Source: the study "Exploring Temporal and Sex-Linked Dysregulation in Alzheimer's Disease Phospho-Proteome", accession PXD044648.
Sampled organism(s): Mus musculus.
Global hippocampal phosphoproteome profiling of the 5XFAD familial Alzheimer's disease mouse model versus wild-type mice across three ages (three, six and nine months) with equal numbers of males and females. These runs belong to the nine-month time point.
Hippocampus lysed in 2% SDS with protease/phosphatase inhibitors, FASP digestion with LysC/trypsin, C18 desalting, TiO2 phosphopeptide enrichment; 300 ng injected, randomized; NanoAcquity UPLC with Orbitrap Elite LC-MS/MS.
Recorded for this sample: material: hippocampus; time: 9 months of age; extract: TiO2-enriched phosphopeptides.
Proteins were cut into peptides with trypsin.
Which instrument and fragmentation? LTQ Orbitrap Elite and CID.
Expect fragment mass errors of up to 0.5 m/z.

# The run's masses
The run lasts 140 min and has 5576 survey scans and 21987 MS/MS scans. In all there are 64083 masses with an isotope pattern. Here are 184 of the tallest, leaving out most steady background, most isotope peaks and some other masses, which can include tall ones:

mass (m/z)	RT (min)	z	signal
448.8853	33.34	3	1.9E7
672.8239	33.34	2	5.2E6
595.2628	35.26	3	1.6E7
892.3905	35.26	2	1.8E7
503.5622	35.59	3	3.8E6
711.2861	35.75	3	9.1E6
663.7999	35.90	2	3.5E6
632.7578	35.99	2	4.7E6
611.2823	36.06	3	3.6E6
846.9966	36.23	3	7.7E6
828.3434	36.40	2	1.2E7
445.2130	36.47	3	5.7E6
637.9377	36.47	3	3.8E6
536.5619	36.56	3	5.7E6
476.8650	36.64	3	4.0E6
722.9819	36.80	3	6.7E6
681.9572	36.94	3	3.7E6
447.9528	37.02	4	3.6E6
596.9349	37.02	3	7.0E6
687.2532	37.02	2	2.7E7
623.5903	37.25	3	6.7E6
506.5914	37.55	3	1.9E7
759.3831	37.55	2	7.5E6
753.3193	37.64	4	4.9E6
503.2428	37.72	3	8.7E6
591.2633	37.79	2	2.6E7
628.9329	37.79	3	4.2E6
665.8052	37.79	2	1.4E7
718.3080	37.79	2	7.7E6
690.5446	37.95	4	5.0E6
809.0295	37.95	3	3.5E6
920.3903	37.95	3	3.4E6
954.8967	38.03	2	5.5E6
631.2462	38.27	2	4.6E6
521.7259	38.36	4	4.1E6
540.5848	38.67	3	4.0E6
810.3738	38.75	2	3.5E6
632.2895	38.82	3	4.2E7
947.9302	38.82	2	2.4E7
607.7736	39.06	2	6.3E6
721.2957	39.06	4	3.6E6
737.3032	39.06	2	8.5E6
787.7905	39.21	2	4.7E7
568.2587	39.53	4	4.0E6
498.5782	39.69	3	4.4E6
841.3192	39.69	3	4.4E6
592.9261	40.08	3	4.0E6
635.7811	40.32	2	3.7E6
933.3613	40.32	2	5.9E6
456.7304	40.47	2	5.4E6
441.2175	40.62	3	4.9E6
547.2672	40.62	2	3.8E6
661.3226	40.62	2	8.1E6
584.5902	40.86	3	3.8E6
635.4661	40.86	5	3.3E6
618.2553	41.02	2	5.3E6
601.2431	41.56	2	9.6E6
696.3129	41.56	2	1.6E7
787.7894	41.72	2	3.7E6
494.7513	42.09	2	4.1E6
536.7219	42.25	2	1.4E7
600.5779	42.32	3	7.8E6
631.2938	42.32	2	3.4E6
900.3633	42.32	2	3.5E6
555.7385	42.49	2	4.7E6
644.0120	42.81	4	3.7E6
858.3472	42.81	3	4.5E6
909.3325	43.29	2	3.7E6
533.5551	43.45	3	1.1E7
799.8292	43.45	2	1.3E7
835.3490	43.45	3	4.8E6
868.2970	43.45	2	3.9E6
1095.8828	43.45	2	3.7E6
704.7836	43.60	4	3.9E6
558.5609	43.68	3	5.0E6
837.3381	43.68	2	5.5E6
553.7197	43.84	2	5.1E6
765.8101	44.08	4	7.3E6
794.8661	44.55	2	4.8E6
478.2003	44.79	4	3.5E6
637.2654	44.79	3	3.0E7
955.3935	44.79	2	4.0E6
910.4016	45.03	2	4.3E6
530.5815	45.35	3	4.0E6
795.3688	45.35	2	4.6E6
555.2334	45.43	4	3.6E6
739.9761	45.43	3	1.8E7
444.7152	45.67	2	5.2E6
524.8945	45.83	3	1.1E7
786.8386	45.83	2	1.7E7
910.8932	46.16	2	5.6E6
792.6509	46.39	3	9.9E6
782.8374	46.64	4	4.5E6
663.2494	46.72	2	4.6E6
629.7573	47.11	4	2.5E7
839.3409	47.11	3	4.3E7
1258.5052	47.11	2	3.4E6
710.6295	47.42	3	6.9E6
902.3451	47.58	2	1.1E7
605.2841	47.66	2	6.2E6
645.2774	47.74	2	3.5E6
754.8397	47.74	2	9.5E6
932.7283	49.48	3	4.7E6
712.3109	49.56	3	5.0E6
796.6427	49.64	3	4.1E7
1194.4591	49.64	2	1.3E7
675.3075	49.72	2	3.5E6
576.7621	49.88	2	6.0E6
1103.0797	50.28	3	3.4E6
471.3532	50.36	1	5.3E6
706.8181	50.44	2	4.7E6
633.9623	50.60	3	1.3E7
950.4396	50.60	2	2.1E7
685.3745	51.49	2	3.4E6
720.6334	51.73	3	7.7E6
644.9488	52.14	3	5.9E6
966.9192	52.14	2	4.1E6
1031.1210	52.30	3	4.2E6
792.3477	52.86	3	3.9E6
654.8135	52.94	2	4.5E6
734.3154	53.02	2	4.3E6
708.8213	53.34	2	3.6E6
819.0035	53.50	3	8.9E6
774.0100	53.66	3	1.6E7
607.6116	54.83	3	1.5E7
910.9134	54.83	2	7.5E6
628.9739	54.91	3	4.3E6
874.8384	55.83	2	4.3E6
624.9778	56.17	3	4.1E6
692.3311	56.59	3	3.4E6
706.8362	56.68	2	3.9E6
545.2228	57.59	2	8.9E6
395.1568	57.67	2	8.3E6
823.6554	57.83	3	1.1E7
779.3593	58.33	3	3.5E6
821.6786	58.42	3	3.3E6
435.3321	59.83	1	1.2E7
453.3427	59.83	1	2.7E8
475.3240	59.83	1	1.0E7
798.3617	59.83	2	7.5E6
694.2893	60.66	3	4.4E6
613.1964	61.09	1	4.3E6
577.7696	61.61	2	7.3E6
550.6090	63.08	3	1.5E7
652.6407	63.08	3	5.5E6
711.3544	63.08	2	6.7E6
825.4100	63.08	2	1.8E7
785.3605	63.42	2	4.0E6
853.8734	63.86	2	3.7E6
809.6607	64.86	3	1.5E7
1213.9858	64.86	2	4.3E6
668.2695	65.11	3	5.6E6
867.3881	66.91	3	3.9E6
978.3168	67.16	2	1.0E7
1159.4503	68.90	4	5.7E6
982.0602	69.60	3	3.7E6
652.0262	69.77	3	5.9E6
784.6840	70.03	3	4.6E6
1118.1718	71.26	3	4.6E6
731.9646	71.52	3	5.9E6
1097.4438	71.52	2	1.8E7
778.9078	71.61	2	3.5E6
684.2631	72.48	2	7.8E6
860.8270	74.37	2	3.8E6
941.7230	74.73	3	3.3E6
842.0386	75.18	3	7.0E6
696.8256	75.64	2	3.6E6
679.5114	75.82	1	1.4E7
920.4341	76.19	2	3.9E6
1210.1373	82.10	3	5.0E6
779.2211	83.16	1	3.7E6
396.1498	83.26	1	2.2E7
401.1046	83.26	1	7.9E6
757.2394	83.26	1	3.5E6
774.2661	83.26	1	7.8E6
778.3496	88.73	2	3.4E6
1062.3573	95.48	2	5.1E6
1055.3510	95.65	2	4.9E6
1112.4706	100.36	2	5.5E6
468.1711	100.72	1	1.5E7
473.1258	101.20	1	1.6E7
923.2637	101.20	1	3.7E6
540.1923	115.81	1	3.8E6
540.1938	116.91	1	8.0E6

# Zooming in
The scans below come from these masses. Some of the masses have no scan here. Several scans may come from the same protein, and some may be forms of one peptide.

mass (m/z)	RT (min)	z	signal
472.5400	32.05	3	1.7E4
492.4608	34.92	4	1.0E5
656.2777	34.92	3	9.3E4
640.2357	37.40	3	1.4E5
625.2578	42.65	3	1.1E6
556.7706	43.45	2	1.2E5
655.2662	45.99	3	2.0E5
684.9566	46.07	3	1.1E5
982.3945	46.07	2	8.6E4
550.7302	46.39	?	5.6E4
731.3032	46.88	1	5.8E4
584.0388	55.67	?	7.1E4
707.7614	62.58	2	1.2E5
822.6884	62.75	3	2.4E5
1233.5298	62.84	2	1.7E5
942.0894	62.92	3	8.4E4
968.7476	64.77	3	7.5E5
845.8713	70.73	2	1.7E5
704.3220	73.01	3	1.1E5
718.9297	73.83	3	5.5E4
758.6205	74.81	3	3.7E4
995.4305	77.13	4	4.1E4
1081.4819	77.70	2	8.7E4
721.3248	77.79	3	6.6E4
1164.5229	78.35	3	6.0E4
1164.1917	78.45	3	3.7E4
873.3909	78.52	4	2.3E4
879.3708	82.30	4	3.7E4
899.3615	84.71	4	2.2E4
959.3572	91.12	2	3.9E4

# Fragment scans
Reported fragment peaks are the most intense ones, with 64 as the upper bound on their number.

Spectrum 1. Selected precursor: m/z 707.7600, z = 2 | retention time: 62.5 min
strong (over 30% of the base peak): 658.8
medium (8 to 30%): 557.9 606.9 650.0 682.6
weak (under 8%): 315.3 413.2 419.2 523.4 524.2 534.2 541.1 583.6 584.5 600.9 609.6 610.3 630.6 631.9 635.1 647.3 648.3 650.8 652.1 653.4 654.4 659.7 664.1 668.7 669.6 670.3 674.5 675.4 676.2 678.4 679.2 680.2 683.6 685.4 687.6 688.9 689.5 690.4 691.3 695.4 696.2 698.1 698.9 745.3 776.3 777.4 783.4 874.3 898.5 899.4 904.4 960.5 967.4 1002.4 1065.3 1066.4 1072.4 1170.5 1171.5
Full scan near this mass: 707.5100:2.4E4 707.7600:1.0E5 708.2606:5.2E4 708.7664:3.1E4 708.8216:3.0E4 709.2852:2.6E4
Suggested sequence: SDFS[Phospho]DLEQS[Phospho]VK
ID confidence: high, 99%
Protein: Semaphorin-4D (Sema4d, O09126)
Matched peaks:
315.3  y3-H3PO4
413.2  y3
419.2  b4-H3PO4
534.2  b5-H3PO4
541.1  y4
557.9  y9-H3PO4++
606.9  y9++
647.3  b6-H3PO4
648.3  b6-H3PO4 13C
658.8  parent-H3PO4++
670.3  y5
685.4  y6-H3PO4
776.3  b7-H3PO4
777.4  b7-H3PO4 13C
783.4  y6
898.5  y7
899.4  y7 13C
904.4  b8-H3PO4
967.4  y8-H3PO4
1065.3  y8
1066.4  y8 13C
1170.5  b10-H3PO4
1171.5  b10-H3PO4 13C

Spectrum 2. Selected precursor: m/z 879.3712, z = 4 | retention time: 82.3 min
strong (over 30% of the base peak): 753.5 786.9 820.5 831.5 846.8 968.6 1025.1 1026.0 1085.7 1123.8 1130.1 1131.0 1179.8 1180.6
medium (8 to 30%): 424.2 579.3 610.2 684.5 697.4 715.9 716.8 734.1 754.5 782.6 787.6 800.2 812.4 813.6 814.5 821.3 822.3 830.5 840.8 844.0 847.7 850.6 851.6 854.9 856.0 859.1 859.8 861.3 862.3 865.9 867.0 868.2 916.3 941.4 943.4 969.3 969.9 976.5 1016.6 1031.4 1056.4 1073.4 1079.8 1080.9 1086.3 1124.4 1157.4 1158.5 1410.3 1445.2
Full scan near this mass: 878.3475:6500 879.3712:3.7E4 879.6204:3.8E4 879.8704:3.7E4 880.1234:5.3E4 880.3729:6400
Suggested sequence: HSAESSTSEDNS[Phospho]PEHPYLPLVTDEDSWYNK
ID confidence: fairly high, 85%
Also possible: HSAESSTSEDNSPEHPY[Phospho]LPLVTDEDSWYNK (very low, 5%)
Protein: RUN domain-containing protein 3A (Rundc3a, O08576)
Matched peaks (top candidate):
424.2  y3
579.3  y9++
610.2  y4
697.4  y5
734.1  y12++
786.9  b21+++
812.4  y6
820.5  b22+++
854.9  parent-H3PO4++++
916.3  b9
941.4  y7
968.6  b17++
969.3  b26+++ or y25-H3PO4+++
1025.1  b18++
1031.4  b10
1056.4  y8
1073.4  b19++
1085.7  b28+++
1123.8  b29+++
1130.1  b20++
1157.4  y9
1158.5  y9 13C
1179.8  b21++

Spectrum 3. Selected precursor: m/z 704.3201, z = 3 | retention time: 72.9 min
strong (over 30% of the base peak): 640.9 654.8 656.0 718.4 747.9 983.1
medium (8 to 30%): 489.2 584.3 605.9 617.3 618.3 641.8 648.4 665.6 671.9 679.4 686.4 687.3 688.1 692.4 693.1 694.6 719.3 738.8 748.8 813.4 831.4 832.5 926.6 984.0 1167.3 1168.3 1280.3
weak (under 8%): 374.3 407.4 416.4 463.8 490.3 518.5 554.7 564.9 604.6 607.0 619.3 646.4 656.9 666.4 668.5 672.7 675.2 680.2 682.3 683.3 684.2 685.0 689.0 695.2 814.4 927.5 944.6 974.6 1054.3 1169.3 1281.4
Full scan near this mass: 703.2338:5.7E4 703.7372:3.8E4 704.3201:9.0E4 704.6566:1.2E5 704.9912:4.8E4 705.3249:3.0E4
Suggested sequence: S[Phospho]PSQGDEDSALILTQDNLK
ID confidence: medium, 75%
Also possible: SPS[Phospho]QGDEDSALILTQDNLK (very low, 15%); SPSQGDEDS[Phospho]ALILTQDNLK (very low, 5%)
Protein: Phosphatidylinositol-3-phosphate phosphatase MTMR7 (Mtmr7, Q9Z2C9)
Matched peaks (top candidate):
374.3  y3
416.4  y7++
489.2  y4
490.3  y4 13C
564.9  y10++
584.3  b11++
617.3  y5
618.3  y5 13C
640.9  b12++
648.4  b13-H3PO4++
665.6  y12++
671.9  parent-H3PO4+++
683.3  b7-H3PO4
688.1  b13-H2O++
718.4  y6
719.3  y6 13C
738.8  b14-H2O++
747.9  b14++
813.4  y7-H2O
831.4  y7
832.5  y7 13C
926.6  b17++
944.6  y8
983.1  b18++
1054.3  b10
1167.3  b11
1168.3  b11 13C
1280.3  b12
1281.4  b12 13C

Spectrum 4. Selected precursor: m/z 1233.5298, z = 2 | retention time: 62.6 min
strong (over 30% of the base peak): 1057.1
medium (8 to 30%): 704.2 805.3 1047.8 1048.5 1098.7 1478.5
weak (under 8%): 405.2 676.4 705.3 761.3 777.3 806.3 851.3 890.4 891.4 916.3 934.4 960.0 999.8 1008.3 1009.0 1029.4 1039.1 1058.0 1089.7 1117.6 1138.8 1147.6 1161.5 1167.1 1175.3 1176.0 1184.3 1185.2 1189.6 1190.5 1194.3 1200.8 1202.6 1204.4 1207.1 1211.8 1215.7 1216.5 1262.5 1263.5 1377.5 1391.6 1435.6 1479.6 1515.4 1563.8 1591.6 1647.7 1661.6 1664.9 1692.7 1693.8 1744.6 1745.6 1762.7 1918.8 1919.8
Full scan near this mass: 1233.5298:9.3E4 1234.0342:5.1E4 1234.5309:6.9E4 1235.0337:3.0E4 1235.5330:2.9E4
Suggested sequence: GDT[Phospho]PPPETITDTNLETPSDTER
ID confidence: high, 99%
Protein: Capping protein inhibiting regulator of actin like (Cracdl, E9Q3M9)
Matched peaks:
405.2  y3
676.4  b7-H3PO4
704.2  y6
705.3  y6 13C
777.3  b8-H3PO4
805.3  y7
806.3  y7 13C
890.4  b9-H3PO4
891.4  b9-H3PO4 13C
934.4  y8
1008.3  y18++
1047.8  y19-H2O++
1057.1  y19++
1098.7  y20-H3PO4++
1161.5  y10
1204.4  b11
1262.5  y11
1263.5  y11 13C
1377.5  y12
1478.5  y13
1479.6  y13 13C
1563.8  b15-H3PO4
1591.6  y14
1661.6  b15
1692.7  y15
1693.8  y15 13C
1744.6  b16-H2O
1762.7  b16

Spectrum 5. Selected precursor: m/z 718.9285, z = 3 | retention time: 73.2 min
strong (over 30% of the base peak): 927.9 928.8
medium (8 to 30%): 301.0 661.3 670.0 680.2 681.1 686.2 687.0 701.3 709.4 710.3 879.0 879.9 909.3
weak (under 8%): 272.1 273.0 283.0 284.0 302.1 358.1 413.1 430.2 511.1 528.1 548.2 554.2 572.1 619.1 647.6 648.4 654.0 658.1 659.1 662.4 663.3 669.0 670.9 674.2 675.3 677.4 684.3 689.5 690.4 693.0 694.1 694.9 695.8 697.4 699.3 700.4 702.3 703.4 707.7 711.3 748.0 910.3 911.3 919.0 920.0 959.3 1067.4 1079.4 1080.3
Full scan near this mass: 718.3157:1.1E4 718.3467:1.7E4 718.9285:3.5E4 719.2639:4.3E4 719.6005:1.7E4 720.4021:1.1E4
Suggested sequence: NWPS[Phospho]DEMPDFPKSDDS[Phospho]K
ID confidence: low, 40%
Also possible: NWPS[Phospho]DEMPDFPKS[Phospho]DDSK (very low, 35%); NWPSDEMPDFPKS[Phospho]DDS[Phospho]K (very low, 10%)
Protein: Rho GTPase-activating protein 1 (Arhgap1, Q5FWK3)
Matched peaks (top candidate):
301.0  b2
661.3  y6-H3PO4
662.4  y6-H3PO4 13C
680.2  b5
689.5  y12-H3PO4++
879.0  y15-H3PO4++
927.9  y15++

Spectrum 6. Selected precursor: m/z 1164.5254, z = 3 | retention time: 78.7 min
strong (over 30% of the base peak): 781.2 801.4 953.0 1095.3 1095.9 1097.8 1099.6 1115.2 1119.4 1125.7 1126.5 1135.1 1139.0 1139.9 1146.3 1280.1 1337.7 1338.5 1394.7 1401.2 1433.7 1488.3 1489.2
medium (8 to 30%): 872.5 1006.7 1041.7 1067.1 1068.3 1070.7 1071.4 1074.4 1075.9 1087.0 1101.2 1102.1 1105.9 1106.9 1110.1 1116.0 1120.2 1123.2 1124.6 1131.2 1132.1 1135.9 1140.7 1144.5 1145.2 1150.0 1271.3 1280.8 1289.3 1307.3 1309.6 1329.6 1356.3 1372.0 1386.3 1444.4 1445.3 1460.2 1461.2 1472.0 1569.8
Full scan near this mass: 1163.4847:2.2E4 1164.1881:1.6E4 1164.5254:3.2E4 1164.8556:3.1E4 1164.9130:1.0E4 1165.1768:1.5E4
Suggested sequence: TVTDVSTIDGNAAELVSGRPLSDT[Phospho]TEPSS[Phospho]PEGK as its M+1 isotope
ID confidence: very low, 25%
Also possible: TVTDVSTIDGNAAELVSGRPLSDTT[Phospho]EPSS[Phospho]PEGK as its M+1 isotope (very low, 20%); TVTDVSTIDGNAAELVSGRPLS[Phospho]DTTEPSS[Phospho]PEGK as its M+1 isotope (very low, 10%); TVTDVSTIDGNAAELVS[Phospho]GRPLSDTTEPSS[Phospho]PEGK as its M+1 isotope (very low, 10%)
Protein: Isoform 7 of PALM2-AKAP2 fusion protein (Pakap, O54931-7), if the peptide is right
Matched peaks (top candidate):
781.2  y7
953.0  y17++
1097.8  y31+++
1110.1  y21-H3PO4++
1150.0  b23++ or y21-H2O++
1280.1  y24++
1307.3  y11
1337.7  y25++
1488.3  y28++

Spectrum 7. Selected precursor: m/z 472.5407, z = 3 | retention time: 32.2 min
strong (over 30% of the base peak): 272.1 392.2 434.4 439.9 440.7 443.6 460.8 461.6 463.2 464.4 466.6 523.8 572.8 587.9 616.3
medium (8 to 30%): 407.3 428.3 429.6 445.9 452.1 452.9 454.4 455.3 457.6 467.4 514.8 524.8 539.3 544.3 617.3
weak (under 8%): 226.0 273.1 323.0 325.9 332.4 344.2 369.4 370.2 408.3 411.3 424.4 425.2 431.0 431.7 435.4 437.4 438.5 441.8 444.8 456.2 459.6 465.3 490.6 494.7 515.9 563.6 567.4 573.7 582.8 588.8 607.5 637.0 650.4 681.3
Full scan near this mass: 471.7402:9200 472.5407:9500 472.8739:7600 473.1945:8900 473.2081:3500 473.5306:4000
Suggested sequence: SPGSVSTHHSS[Phospho]PR
ID confidence: very low, 35%
Also possible: SPGSVS[Phospho]THHSSPR (very low, 25%); SPGSVST[Phospho]HHSSPR (very low, 15%); SPGS[Phospho]VSTHHSSPR (very low, 10%)
Protein: Membrane-associated guanylate kinase, WW and PDZ domain-containing protein 2 (Magi2, Q9WVQ1)
Matched peaks (top candidate):
272.1  y2
428.3  b5 or y4-H3PO4
439.9  parent-H3PO4+++
443.6  y12+++
445.9  b9++ or y8-H3PO4++
466.6  parent-H2O+++
523.8  b11-H3PO4++
544.3  y9++
572.8  b11++
587.9  y10++
616.3  y11++ or b7

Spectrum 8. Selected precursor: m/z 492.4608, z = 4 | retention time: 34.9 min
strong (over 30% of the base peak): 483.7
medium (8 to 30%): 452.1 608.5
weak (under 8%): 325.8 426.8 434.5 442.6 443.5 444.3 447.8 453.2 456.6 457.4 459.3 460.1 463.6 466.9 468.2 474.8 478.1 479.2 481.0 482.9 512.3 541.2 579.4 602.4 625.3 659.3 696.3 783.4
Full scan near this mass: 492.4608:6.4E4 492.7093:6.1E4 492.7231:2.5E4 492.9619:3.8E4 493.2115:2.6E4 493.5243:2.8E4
Suggested sequence: GSSDGRGS[Phospho]DSESDLPHRK
ID confidence: very low, 35%
Also possible: GSSDGRGSDS[Phospho]ESDLPHRK (very low, 30%); GSSDGRGSDSES[Phospho]DLPHRK (very low, 10%); GS[Phospho]SDGRGSDSESDLPHRK (very low, 10%)
Protein: LIM and calponin homology domains-containing protein 1 (Limch1, Q3UH68), if the peptide is right
Matched peaks (top candidate):
325.8  y5++
541.2  y14+++
579.4  y15+++
608.5  y16+++

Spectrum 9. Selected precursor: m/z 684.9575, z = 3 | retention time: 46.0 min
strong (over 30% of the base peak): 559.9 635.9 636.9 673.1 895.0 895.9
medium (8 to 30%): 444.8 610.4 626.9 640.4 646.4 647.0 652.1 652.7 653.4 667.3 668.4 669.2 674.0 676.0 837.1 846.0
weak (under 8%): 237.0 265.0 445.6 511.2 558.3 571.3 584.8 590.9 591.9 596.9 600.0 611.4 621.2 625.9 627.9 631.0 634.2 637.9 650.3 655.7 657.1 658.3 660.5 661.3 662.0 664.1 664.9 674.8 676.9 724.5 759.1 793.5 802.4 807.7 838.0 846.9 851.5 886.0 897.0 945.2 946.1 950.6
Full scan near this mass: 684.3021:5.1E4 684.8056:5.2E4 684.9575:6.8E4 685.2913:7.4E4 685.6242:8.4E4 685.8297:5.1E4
Suggested sequence: YTSSS[Phospho]LDSEDC[Carbamidomethyl]RVPTQK
ID confidence: medium, 80%
Also possible: YTSS[Phospho]SLDSEDC[Carbamidomethyl]RVPTQK (very low, 10%)
Protein: Teneurin-2 (Tenm2, Q9WTS5)
Matched peaks (top candidate):
265.0  b2
444.8  y7++
610.4  y10++
621.2  b6-H3PO4
652.7  parent-H3PO4+++
724.5  y12++
802.4  y14-H3PO4++
846.0  y15-H3PO4++
851.5  y14++
895.0  y15++

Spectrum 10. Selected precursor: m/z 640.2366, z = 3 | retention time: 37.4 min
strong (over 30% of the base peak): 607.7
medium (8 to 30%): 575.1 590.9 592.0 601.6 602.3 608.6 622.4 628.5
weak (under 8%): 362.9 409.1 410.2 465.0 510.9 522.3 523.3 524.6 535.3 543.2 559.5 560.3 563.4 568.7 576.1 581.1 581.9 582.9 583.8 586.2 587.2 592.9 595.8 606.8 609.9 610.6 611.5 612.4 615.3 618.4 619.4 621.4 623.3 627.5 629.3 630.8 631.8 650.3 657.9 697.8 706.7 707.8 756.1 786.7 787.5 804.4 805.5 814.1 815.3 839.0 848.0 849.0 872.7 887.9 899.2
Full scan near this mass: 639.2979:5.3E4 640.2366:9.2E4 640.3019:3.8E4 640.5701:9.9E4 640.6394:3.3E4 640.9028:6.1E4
Suggested sequence: GSS[Phospho]DGRGSDS[Phospho]ESDLPHR
ID confidence: very low, 35%
Also possible: GS[Phospho]SDGRGSDS[Phospho]ESDLPHR (very low, 15%); GSSDGRGS[Phospho]DS[Phospho]ESDLPHR (very low, 10%); GSS[Phospho]DGRGSDSES[Phospho]DLPHR (very low, 10%)
Protein: LIM and calponin homology domains-containing protein 1 (Limch1, Q3UH68), if the peptide is right
Matched peaks (top candidate):
522.3  y4
607.7  parent-H3PO4+++
706.7  b14-H3PO4++
839.0  y15-H3PO4++

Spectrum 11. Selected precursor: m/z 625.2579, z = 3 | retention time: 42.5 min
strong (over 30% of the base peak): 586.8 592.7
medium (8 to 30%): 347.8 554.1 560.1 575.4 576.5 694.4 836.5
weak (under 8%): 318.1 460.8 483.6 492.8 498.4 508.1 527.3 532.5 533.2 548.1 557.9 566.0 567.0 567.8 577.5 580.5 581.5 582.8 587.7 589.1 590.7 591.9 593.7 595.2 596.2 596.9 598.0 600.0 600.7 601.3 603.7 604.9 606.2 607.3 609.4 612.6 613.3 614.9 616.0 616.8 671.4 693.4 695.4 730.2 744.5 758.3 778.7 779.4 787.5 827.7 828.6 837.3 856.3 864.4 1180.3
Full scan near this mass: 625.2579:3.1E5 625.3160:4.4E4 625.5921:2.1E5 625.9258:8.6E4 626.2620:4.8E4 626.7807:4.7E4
Suggested sequence: SDDS[Phospho]KSSS[Phospho]PEPVTHLK
ID confidence: very low, 30%
Also possible: SDDS[Phospho]KSS[Phospho]SPEPVTHLK (very low, 20%); SDDSKS[Phospho]SS[Phospho]PEPVTHLK (very low, 15%); SDDS[Phospho]KS[Phospho]SSPEPVTHLK (very low, 15%)
Protein: Rho GTPase-activating protein 1 (Arhgap1, Q5FWK3), if the peptide is right
Matched peaks (top candidate):
347.8  y6++
460.8  y8++
592.7  parent-H3PO4+++
613.3  b5
694.4  y6
836.5  y14++
856.3  b8-H3PO4

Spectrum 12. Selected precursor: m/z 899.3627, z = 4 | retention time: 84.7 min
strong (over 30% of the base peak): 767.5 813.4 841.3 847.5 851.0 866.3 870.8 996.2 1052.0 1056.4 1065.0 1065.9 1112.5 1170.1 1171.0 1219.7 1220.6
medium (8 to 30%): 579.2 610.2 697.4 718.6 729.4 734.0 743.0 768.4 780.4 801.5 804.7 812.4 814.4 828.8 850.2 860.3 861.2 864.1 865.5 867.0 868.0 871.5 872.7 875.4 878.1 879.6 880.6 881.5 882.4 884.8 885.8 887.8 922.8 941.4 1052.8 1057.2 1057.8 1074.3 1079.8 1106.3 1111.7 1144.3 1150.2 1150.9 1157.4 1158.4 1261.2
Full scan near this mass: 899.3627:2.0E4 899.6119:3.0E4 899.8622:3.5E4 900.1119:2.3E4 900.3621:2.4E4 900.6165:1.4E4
Suggested sequence: HS[Phospho]AESSTSEDNS[Phospho]PEHPYLPLVTDEDSWYNK
ID confidence: very low, 25%
Also possible: HSAES[Phospho]STSEDNS[Phospho]PEHPYLPLVTDEDSWYNK (very low, 20%); HSAESS[Phospho]TSEDNS[Phospho]PEHPYLPLVTDEDSWYNK (very low, 20%); HSAESSTS[Phospho]EDNS[Phospho]PEHPYLPLVTDEDSWYNK (very low, 10%)
Protein: RUN domain-containing protein 3A (Rundc3a, O08576), if the peptide is right
Matched peaks (top candidate):
610.2  y4
697.4  y5
734.0  y12++
780.4  b7 or b20+++
812.4  y6
813.4  b21+++
941.4  y7
996.2  b9
1056.4  y8
1065.0  b18++
1157.4  y9
1170.1  b20++
1219.7  b21++

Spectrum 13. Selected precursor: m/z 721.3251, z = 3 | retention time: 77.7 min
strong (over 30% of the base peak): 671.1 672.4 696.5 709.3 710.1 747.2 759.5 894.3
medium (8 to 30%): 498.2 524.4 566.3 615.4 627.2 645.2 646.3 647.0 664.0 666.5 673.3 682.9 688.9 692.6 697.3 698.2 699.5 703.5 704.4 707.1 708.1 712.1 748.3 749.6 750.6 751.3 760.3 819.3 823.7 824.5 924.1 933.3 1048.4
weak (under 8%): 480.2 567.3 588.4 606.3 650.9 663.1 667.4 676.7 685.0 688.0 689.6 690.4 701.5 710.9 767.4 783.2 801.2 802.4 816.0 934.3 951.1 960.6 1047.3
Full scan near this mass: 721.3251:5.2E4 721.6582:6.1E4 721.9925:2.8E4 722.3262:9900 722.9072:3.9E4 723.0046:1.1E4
Suggested sequence: EWSLESSPAQNWT[Phospho]PPQPK
ID confidence: high, 99%
Protein: ADP-ribosylation factor GTPase-activating protein 1 (Arfgap1, Q9EPJ9)
Matched peaks:
498.2  b4-H2O
524.4  y8++
566.3  y5
567.3  y5 13C
588.4  y9++
627.2  b5-H2O
645.2  b5
672.4  y11++
688.9  parent-H3PO4+++
747.2  y6
748.3  y6 13C
759.5  y13++
801.2  b7-H2O
819.3  b7
823.7  y14++
924.1  y16++
933.3  y7
934.3  y7 13C
1047.3  y8

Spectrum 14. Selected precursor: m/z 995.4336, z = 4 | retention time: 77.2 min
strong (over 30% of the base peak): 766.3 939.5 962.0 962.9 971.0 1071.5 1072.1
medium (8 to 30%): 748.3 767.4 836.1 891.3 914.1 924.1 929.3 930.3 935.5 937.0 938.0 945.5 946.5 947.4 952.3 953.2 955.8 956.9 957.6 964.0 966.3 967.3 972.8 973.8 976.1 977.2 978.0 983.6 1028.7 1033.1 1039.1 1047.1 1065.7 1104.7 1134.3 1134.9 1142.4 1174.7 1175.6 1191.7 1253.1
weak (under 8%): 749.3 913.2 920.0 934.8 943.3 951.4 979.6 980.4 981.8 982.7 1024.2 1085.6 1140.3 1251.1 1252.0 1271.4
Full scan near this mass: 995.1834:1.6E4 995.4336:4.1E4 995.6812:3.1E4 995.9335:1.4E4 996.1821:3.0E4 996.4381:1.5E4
Suggested sequence: ETPEPLVEEGPQS[Phospho]PEGESQPWLTDDADQRS[Phospho]PLQR as its M+1 isotope
ID confidence: low, 45%
Also possible: ET[Phospho]PEPLVEEGPQSPEGESQPWLTDDADQRS[Phospho]PLQR as its M+1 isotope (very low, 15%)
Protein: Capping protein-inhibiting regulator of actin dynamics (Cracd, Q5PR69), if the peptide is right
Matched peaks (top candidate):
748.3  b7-H2O
749.3  b7-H2O 13C
766.3  b7
767.4  b7 13C
938.0  b18-H3PO4++
939.5  y15++
971.0  parent-H3PO4++++
1047.1  y17++
1071.5  y27+++
1140.3  y19++
1253.1  y21++

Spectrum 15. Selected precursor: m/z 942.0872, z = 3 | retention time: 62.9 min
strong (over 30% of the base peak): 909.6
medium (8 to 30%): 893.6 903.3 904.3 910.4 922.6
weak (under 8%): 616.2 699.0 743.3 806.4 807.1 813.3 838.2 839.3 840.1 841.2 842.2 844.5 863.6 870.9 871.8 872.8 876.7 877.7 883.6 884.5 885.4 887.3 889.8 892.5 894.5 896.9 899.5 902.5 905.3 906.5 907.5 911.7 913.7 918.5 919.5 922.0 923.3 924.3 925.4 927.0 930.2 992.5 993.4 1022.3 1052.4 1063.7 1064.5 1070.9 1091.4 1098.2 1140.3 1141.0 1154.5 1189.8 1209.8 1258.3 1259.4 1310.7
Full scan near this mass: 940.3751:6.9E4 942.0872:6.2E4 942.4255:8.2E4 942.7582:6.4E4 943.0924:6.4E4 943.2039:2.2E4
Suggested sequence: LPVHVYEVDEEADKDEDAAS[Phospho]LGSQK
ID confidence: medium, 75%
Also possible: LPVHVYEVDEEADKDEDAASLGS[Phospho]QK (very low, 25%)
Protein: Dedicator of cytokinesis protein 9 (Dock9, Q8BIK4)
Matched peaks (top candidate):
743.3  y8-H3PO4
893.6  b24+++
909.6  parent-H3PO4+++
992.5  b17++
1063.7  b19++
1098.2  b20-H3PO4++
1154.5  b21-H3PO4++

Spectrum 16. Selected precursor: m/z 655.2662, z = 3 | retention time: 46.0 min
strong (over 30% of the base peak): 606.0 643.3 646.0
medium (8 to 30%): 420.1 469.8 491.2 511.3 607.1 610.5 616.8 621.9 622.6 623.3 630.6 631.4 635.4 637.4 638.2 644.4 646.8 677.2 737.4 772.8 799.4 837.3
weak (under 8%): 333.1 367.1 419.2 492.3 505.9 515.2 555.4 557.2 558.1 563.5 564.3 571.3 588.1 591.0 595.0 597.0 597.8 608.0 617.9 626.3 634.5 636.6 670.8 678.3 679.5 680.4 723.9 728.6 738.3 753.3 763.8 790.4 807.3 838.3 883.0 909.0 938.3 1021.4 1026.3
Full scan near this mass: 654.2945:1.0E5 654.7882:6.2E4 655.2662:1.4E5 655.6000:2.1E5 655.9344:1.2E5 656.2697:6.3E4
Suggested sequence: AKS[Phospho]PSSDSWTC[Carbamidomethyl]ADASTGR
ID confidence: fairly high, 90%
Also possible: AKSPS[Phospho]SDSWTC[Carbamidomethyl]ADASTGR (very low, 5%)
Protein: ADP-ribosylation factor GTPase-activating protein 1 (Arfgap1, Q9EPJ9)
Matched peaks (top candidate):
333.1  y3
367.1  b3
420.1  y4
469.8  y9++
491.2  y5
492.3  y5 13C
515.2  b10-H3PO4++
564.3  b10++
606.0  y11++
622.6  parent-H3PO4+++
630.6  b12-H3PO4++
635.4  b11-H2O++
677.2  y7
678.3  y7 13C
723.9  b14-H3PO4++
737.4  b13++
753.3  b7
772.8  b14++
799.4  y15++
837.3  y8
838.3  y8 13C
938.3  y9
1026.3  b9

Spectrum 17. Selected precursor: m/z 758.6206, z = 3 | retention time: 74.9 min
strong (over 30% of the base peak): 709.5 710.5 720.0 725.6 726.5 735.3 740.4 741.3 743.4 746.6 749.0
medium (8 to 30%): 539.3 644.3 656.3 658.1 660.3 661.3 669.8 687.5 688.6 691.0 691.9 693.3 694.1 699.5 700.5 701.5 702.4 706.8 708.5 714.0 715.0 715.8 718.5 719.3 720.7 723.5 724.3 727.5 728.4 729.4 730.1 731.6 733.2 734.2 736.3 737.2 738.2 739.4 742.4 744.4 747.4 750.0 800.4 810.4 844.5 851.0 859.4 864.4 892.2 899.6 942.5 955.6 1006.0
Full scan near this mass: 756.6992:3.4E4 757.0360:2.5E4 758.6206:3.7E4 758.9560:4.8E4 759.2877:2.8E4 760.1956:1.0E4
Suggested sequence: DNLTLWTS[Phospho]DQQDDDGGEGNN
ID confidence: low, 55%
Also possible: DNLTLWT[Phospho]SDQQDDDGGEGNN (very low, 5%)
Protein: 14-3-3 protein gamma (Ywhag, P61982), if the peptide is right
Matched peaks (top candidate):
691.9  b11++
740.4  b12-H2O++
743.4  b6
864.4  b14++
892.2  y9

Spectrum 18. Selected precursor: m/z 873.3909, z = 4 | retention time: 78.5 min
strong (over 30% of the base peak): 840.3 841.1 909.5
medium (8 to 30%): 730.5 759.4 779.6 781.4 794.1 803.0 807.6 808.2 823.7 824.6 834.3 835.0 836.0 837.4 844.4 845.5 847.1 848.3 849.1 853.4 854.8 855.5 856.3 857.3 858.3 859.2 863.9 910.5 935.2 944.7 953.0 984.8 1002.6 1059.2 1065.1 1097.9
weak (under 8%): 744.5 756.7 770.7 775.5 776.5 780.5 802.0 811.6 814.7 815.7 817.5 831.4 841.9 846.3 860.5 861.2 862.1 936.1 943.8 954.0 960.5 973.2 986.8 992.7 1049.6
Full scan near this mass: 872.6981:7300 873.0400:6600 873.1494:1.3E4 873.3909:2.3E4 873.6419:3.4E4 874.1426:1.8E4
Suggested sequence: TVTDVSTIDGNAAELVSGRPLS[Phospho]DTTEPSS[Phospho]PEGK
ID confidence: very low, 25%
Also possible: TVTDVSTIDGNAAELVSGRPLSDTTEPS[Phospho]S[Phospho]PEGK (very low, 15%); TVTDVSTIDGNAAELVSGRPLSDTT[Phospho]EPSS[Phospho]PEGK (very low, 10%); TVTDVSTIDGNAAELVSGRPLSDT[Phospho]TEPSS[Phospho]PEGK (very low, 10%)
Protein: Isoform 7 of PALM2-AKAP2 fusion protein (Pakap, O54931-7), if the peptide is right
Matched peaks (top candidate):
781.4  y7
794.1  b16++
817.5  b8
837.4  b17++
849.1  parent-H3PO4++++
909.5  y16++
953.0  y17++
1002.6  y18++
1059.2  y19++

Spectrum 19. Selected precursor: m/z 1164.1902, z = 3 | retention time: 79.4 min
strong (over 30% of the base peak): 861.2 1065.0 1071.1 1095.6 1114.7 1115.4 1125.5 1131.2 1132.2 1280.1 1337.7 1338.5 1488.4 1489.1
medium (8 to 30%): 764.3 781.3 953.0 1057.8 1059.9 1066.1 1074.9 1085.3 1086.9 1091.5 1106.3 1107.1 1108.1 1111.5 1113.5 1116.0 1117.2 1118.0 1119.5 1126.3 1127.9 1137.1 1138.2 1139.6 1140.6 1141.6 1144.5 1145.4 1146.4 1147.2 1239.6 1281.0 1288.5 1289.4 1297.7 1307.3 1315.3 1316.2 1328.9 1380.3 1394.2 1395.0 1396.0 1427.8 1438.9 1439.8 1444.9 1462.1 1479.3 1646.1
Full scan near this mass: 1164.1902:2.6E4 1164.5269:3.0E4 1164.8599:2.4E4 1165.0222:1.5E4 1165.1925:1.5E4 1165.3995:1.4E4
Suggested sequence: TVTDVSTIDGNAAELVS[Phospho]GRPLSDTTEPSS[Phospho]PEGK
ID confidence: very low, 20%
Also possible: TVTDVSTIDGNAAELVSGRPLSDTT[Phospho]EPSS[Phospho]PEGK (very low, 15%); TVTDVSTIDGNAAELVSGRPLSDTTEPS[Phospho]S[Phospho]PEGK (very low, 15%); TVTDVSTIDGNAAELVSGRPLSDT[Phospho]TEPSS[Phospho]PEGK (very low, 10%)
Protein: Isoform 7 of PALM2-AKAP2 fusion protein (Pakap, O54931-7), if the peptide is right
Matched peaks (top candidate):
764.3  y7-NH3 or y22-H3PO4+++
781.3  y7
953.0  y17++
1280.1  y24++
1337.7  y25++
1394.2  y26++
1444.9  y27++
1488.4  y28++

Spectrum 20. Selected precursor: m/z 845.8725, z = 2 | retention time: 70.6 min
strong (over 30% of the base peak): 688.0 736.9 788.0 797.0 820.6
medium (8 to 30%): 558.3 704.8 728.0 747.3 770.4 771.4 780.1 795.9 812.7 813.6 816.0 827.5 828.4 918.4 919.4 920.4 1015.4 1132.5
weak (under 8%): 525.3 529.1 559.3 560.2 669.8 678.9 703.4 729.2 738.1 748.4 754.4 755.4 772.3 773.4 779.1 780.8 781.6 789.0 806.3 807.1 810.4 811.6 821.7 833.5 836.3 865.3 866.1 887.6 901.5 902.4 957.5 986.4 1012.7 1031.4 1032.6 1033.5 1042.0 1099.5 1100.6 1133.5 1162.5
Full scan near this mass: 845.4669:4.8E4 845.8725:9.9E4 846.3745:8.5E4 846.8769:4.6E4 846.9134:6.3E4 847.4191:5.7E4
Suggested sequence: MSPNETLFLES[Phospho]TNK
ID confidence: medium, 70%
Also possible: MSPNETLFLEST[Phospho]NK (very low, 25%)
Protein: Ras-related GTP-binding protein C (Rragc, Q99K70)
Matched peaks (top candidate):
529.1  y4
688.0  y12-H3PO4++
728.0  y12-H2O++
736.9  y12++
754.4  y6-NH3
755.4  b7-H2O
771.4  y6
772.3  y6 13C
797.0  parent-H3PO4++
820.6  y7-H3PO4
821.7  y7-H3PO4 13C
901.5  y7-NH3
902.4  b8-H2O
918.4  y7
1015.4  b9-H2O
1031.4  y8
1032.6  y8 13C
1132.5  y9
1133.5  y9 13C
1162.5  b10

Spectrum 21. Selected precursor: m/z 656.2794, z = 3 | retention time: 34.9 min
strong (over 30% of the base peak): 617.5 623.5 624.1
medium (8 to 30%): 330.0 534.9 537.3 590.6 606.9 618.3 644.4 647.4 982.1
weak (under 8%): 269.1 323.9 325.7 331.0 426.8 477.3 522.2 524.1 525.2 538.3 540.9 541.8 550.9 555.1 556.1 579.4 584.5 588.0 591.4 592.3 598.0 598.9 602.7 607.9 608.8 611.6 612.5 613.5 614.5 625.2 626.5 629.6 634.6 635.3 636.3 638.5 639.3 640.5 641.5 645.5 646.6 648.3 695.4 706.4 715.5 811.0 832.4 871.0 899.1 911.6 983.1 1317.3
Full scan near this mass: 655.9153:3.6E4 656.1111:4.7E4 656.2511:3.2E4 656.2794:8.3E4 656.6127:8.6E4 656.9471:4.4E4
Suggested sequence: GSSDGRGS[Phospho]DSESDLPHRK
ID confidence: medium, 65%
Also possible: GSS[Phospho]DGRGSDSESDLPHRK (very low, 20%); GS[Phospho]SDGRGSDSESDLPHRK (very low, 10%)
Protein: LIM and calponin homology domains-containing protein 1 (Limch1, Q3UH68)
Matched peaks (top candidate):
269.1  y4++
325.7  y5++
330.0  b4-NH3
426.8  y7++
534.9  y9++
537.3  y4
538.3  y4 13C
617.5  b7
618.3  b7 13C
624.1  parent-H3PO4+++
811.0  y14++
899.1  b9

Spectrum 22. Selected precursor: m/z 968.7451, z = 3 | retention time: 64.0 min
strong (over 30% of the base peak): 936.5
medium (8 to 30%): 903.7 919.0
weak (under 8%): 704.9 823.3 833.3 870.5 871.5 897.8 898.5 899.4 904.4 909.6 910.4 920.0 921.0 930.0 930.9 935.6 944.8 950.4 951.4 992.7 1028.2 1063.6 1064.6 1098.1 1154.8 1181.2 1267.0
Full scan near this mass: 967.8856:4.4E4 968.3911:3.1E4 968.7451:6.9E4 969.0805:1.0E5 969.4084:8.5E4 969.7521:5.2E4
Suggested sequence: LPVHVYEVDEEADKDEDAAS[Phospho]LGS[Phospho]QK
ID confidence: fairly high, 90%
Protein: Dedicator of cytokinesis protein 9 (Dock9, Q8BIK4)
Matched peaks:
870.5  b15++
904.4  y8-NH3
936.5  parent-H3PO4+++
992.7  b17++
1063.6  b19++

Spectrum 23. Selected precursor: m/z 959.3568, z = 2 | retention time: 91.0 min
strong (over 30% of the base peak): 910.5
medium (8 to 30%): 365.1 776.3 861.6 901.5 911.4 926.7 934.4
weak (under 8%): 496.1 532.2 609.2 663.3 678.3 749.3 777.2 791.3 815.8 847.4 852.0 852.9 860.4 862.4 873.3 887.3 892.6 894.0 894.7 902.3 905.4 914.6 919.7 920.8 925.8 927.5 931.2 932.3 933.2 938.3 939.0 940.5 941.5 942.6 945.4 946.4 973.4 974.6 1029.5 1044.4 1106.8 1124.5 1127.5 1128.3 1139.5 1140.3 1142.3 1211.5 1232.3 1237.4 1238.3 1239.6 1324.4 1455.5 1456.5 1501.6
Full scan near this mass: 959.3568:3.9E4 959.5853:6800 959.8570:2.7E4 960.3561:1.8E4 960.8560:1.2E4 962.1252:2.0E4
Suggested sequence: ATDEDMQS[Phospho]LAS[Phospho]LMSMK
ID confidence: high, 99%
Protein: EH domain-binding protein 1 (Ehbp1, Q69ZW3)
Matched peaks:
365.1  y3
496.1  y4
532.2  b5
609.2  y5
663.3  b6
678.3  y6-H3PO4
749.3  y7-H3PO4
776.3  y6
777.2  y6 13C
791.3  b7
815.8  y13++
847.4  y7
860.4  b8-H3PO4
910.5  parent-H3PO4++
973.4  b9-H3PO4
1029.5  y9-H3PO4
1044.4  b10-H3PO4
1127.5  y9
1128.3  y9 13C
1211.5  b11-H3PO4
1324.4  b12-H3PO4
1455.5  b13-H3PO4
1456.5  b13-H3PO4 13C
1501.6  y12

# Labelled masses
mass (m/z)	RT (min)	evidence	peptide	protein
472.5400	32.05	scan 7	SPGSVSTHHSS[Phospho]PR (site uncertain)	Magi2
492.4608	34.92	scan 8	GSSDGRGS[Phospho]DSESDLPHRK (only a guess)	Limch1, if the peptide is right
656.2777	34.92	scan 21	GSSDGRGS[Phospho]DSESDLPHRK (site uncertain)	Limch1
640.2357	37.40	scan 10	GSS[Phospho]DGRGSDS[Phospho]ESDLPHR (only a guess)	Limch1, if the peptide is right
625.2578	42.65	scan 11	SDDS[Phospho]KSSS[Phospho]PEPVTHLK (only a guess)	Arhgap1, if the peptide is right
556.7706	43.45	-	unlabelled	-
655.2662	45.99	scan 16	AKS[Phospho]PSSDSWTC[Carbamidomethyl]ADASTGR (site uncertain)	Arfgap1
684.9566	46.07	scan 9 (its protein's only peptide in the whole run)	YTSSS[Phospho]LDSEDC[Carbamidomethyl]RVPTQK (site uncertain)	Tenm2 (rests on one peptide)
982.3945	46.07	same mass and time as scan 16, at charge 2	AKS[Phospho]PSSDSWTC[Carbamidomethyl]ADASTGR (site uncertain)	Arfgap1
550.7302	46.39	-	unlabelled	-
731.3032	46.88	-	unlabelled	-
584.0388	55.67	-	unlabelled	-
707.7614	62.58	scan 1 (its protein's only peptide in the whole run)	SDFS[Phospho]DLEQS[Phospho]VK	Sema4d (rests on one peptide)
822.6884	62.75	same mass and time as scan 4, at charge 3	GDT[Phospho]PPPETITDTNLETPSDTER	Cracdl
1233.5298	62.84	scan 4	GDT[Phospho]PPPETITDTNLETPSDTER	Cracdl
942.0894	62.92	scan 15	LPVHVYEVDEEADKDEDAAS[Phospho]LGSQK (site uncertain)	Dock9
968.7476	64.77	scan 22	LPVHVYEVDEEADKDEDAAS[Phospho]LGS[Phospho]QK	Dock9
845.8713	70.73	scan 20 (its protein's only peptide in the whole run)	MSPNETLFLES[Phospho]TNK (site uncertain)	Rragc (rests on one peptide)
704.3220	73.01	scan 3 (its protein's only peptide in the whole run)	S[Phospho]PSQGDEDSALILTQDNLK (site uncertain)	Mtmr7 (rests on one peptide)
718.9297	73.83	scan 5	NWPS[Phospho]DEMPDFPKSDDS[Phospho]K (site uncertain)	Arhgap1
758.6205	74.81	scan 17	DNLTLWTS[Phospho]DQQDDDGGEGNN (uncertain)	Ywhag, if the peptide is right
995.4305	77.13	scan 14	ETPEPLVEEGPQS[Phospho]PEGESQPWLTDDADQRS[Phospho]PLQR as its M+1 isotope (only a guess)	Cracd, if the peptide is right
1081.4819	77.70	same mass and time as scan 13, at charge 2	EWSLESSPAQNWT[Phospho]PPQPK	Arfgap1
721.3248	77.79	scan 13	EWSLESSPAQNWT[Phospho]PPQPK	Arfgap1
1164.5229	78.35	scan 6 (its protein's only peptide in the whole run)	TVTDVSTIDGNAAELVSGRPLSDT[Phospho]TEPSS[Phospho]PEGK as its M+1 isotope (only a guess)	Pakap, if the peptide is right (rests on one peptide)
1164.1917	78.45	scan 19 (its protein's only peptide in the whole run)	TVTDVSTIDGNAAELVS[Phospho]GRPLSDTTEPSS[Phospho]PEGK (only a guess)	Pakap, if the peptide is right (rests on one peptide)
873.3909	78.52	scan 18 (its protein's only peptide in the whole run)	TVTDVSTIDGNAAELVSGRPLS[Phospho]DTTEPSS[Phospho]PEGK (only a guess)	Pakap, if the peptide is right (rests on one peptide)
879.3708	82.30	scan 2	HSAESSTSEDNS[Phospho]PEHPYLPLVTDEDSWYNK (site uncertain)	Rundc3a
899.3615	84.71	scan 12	HS[Phospho]AESSTSEDNS[Phospho]PEHPYLPLVTDEDSWYNK (only a guess)	Rundc3a, if the peptide is right
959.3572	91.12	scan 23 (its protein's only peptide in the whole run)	ATDEDMQS[Phospho]LAS[Phospho]LMSMK	Ehbp1 (rests on one peptide)

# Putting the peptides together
- Scans 13 and 16: 2 peptides of ADP-ribosylation factor GTPase-activating protein 1 (Arfgap1, Q9EPJ9). These scans cover residues 123-140 and 340-357 of its 414 residues.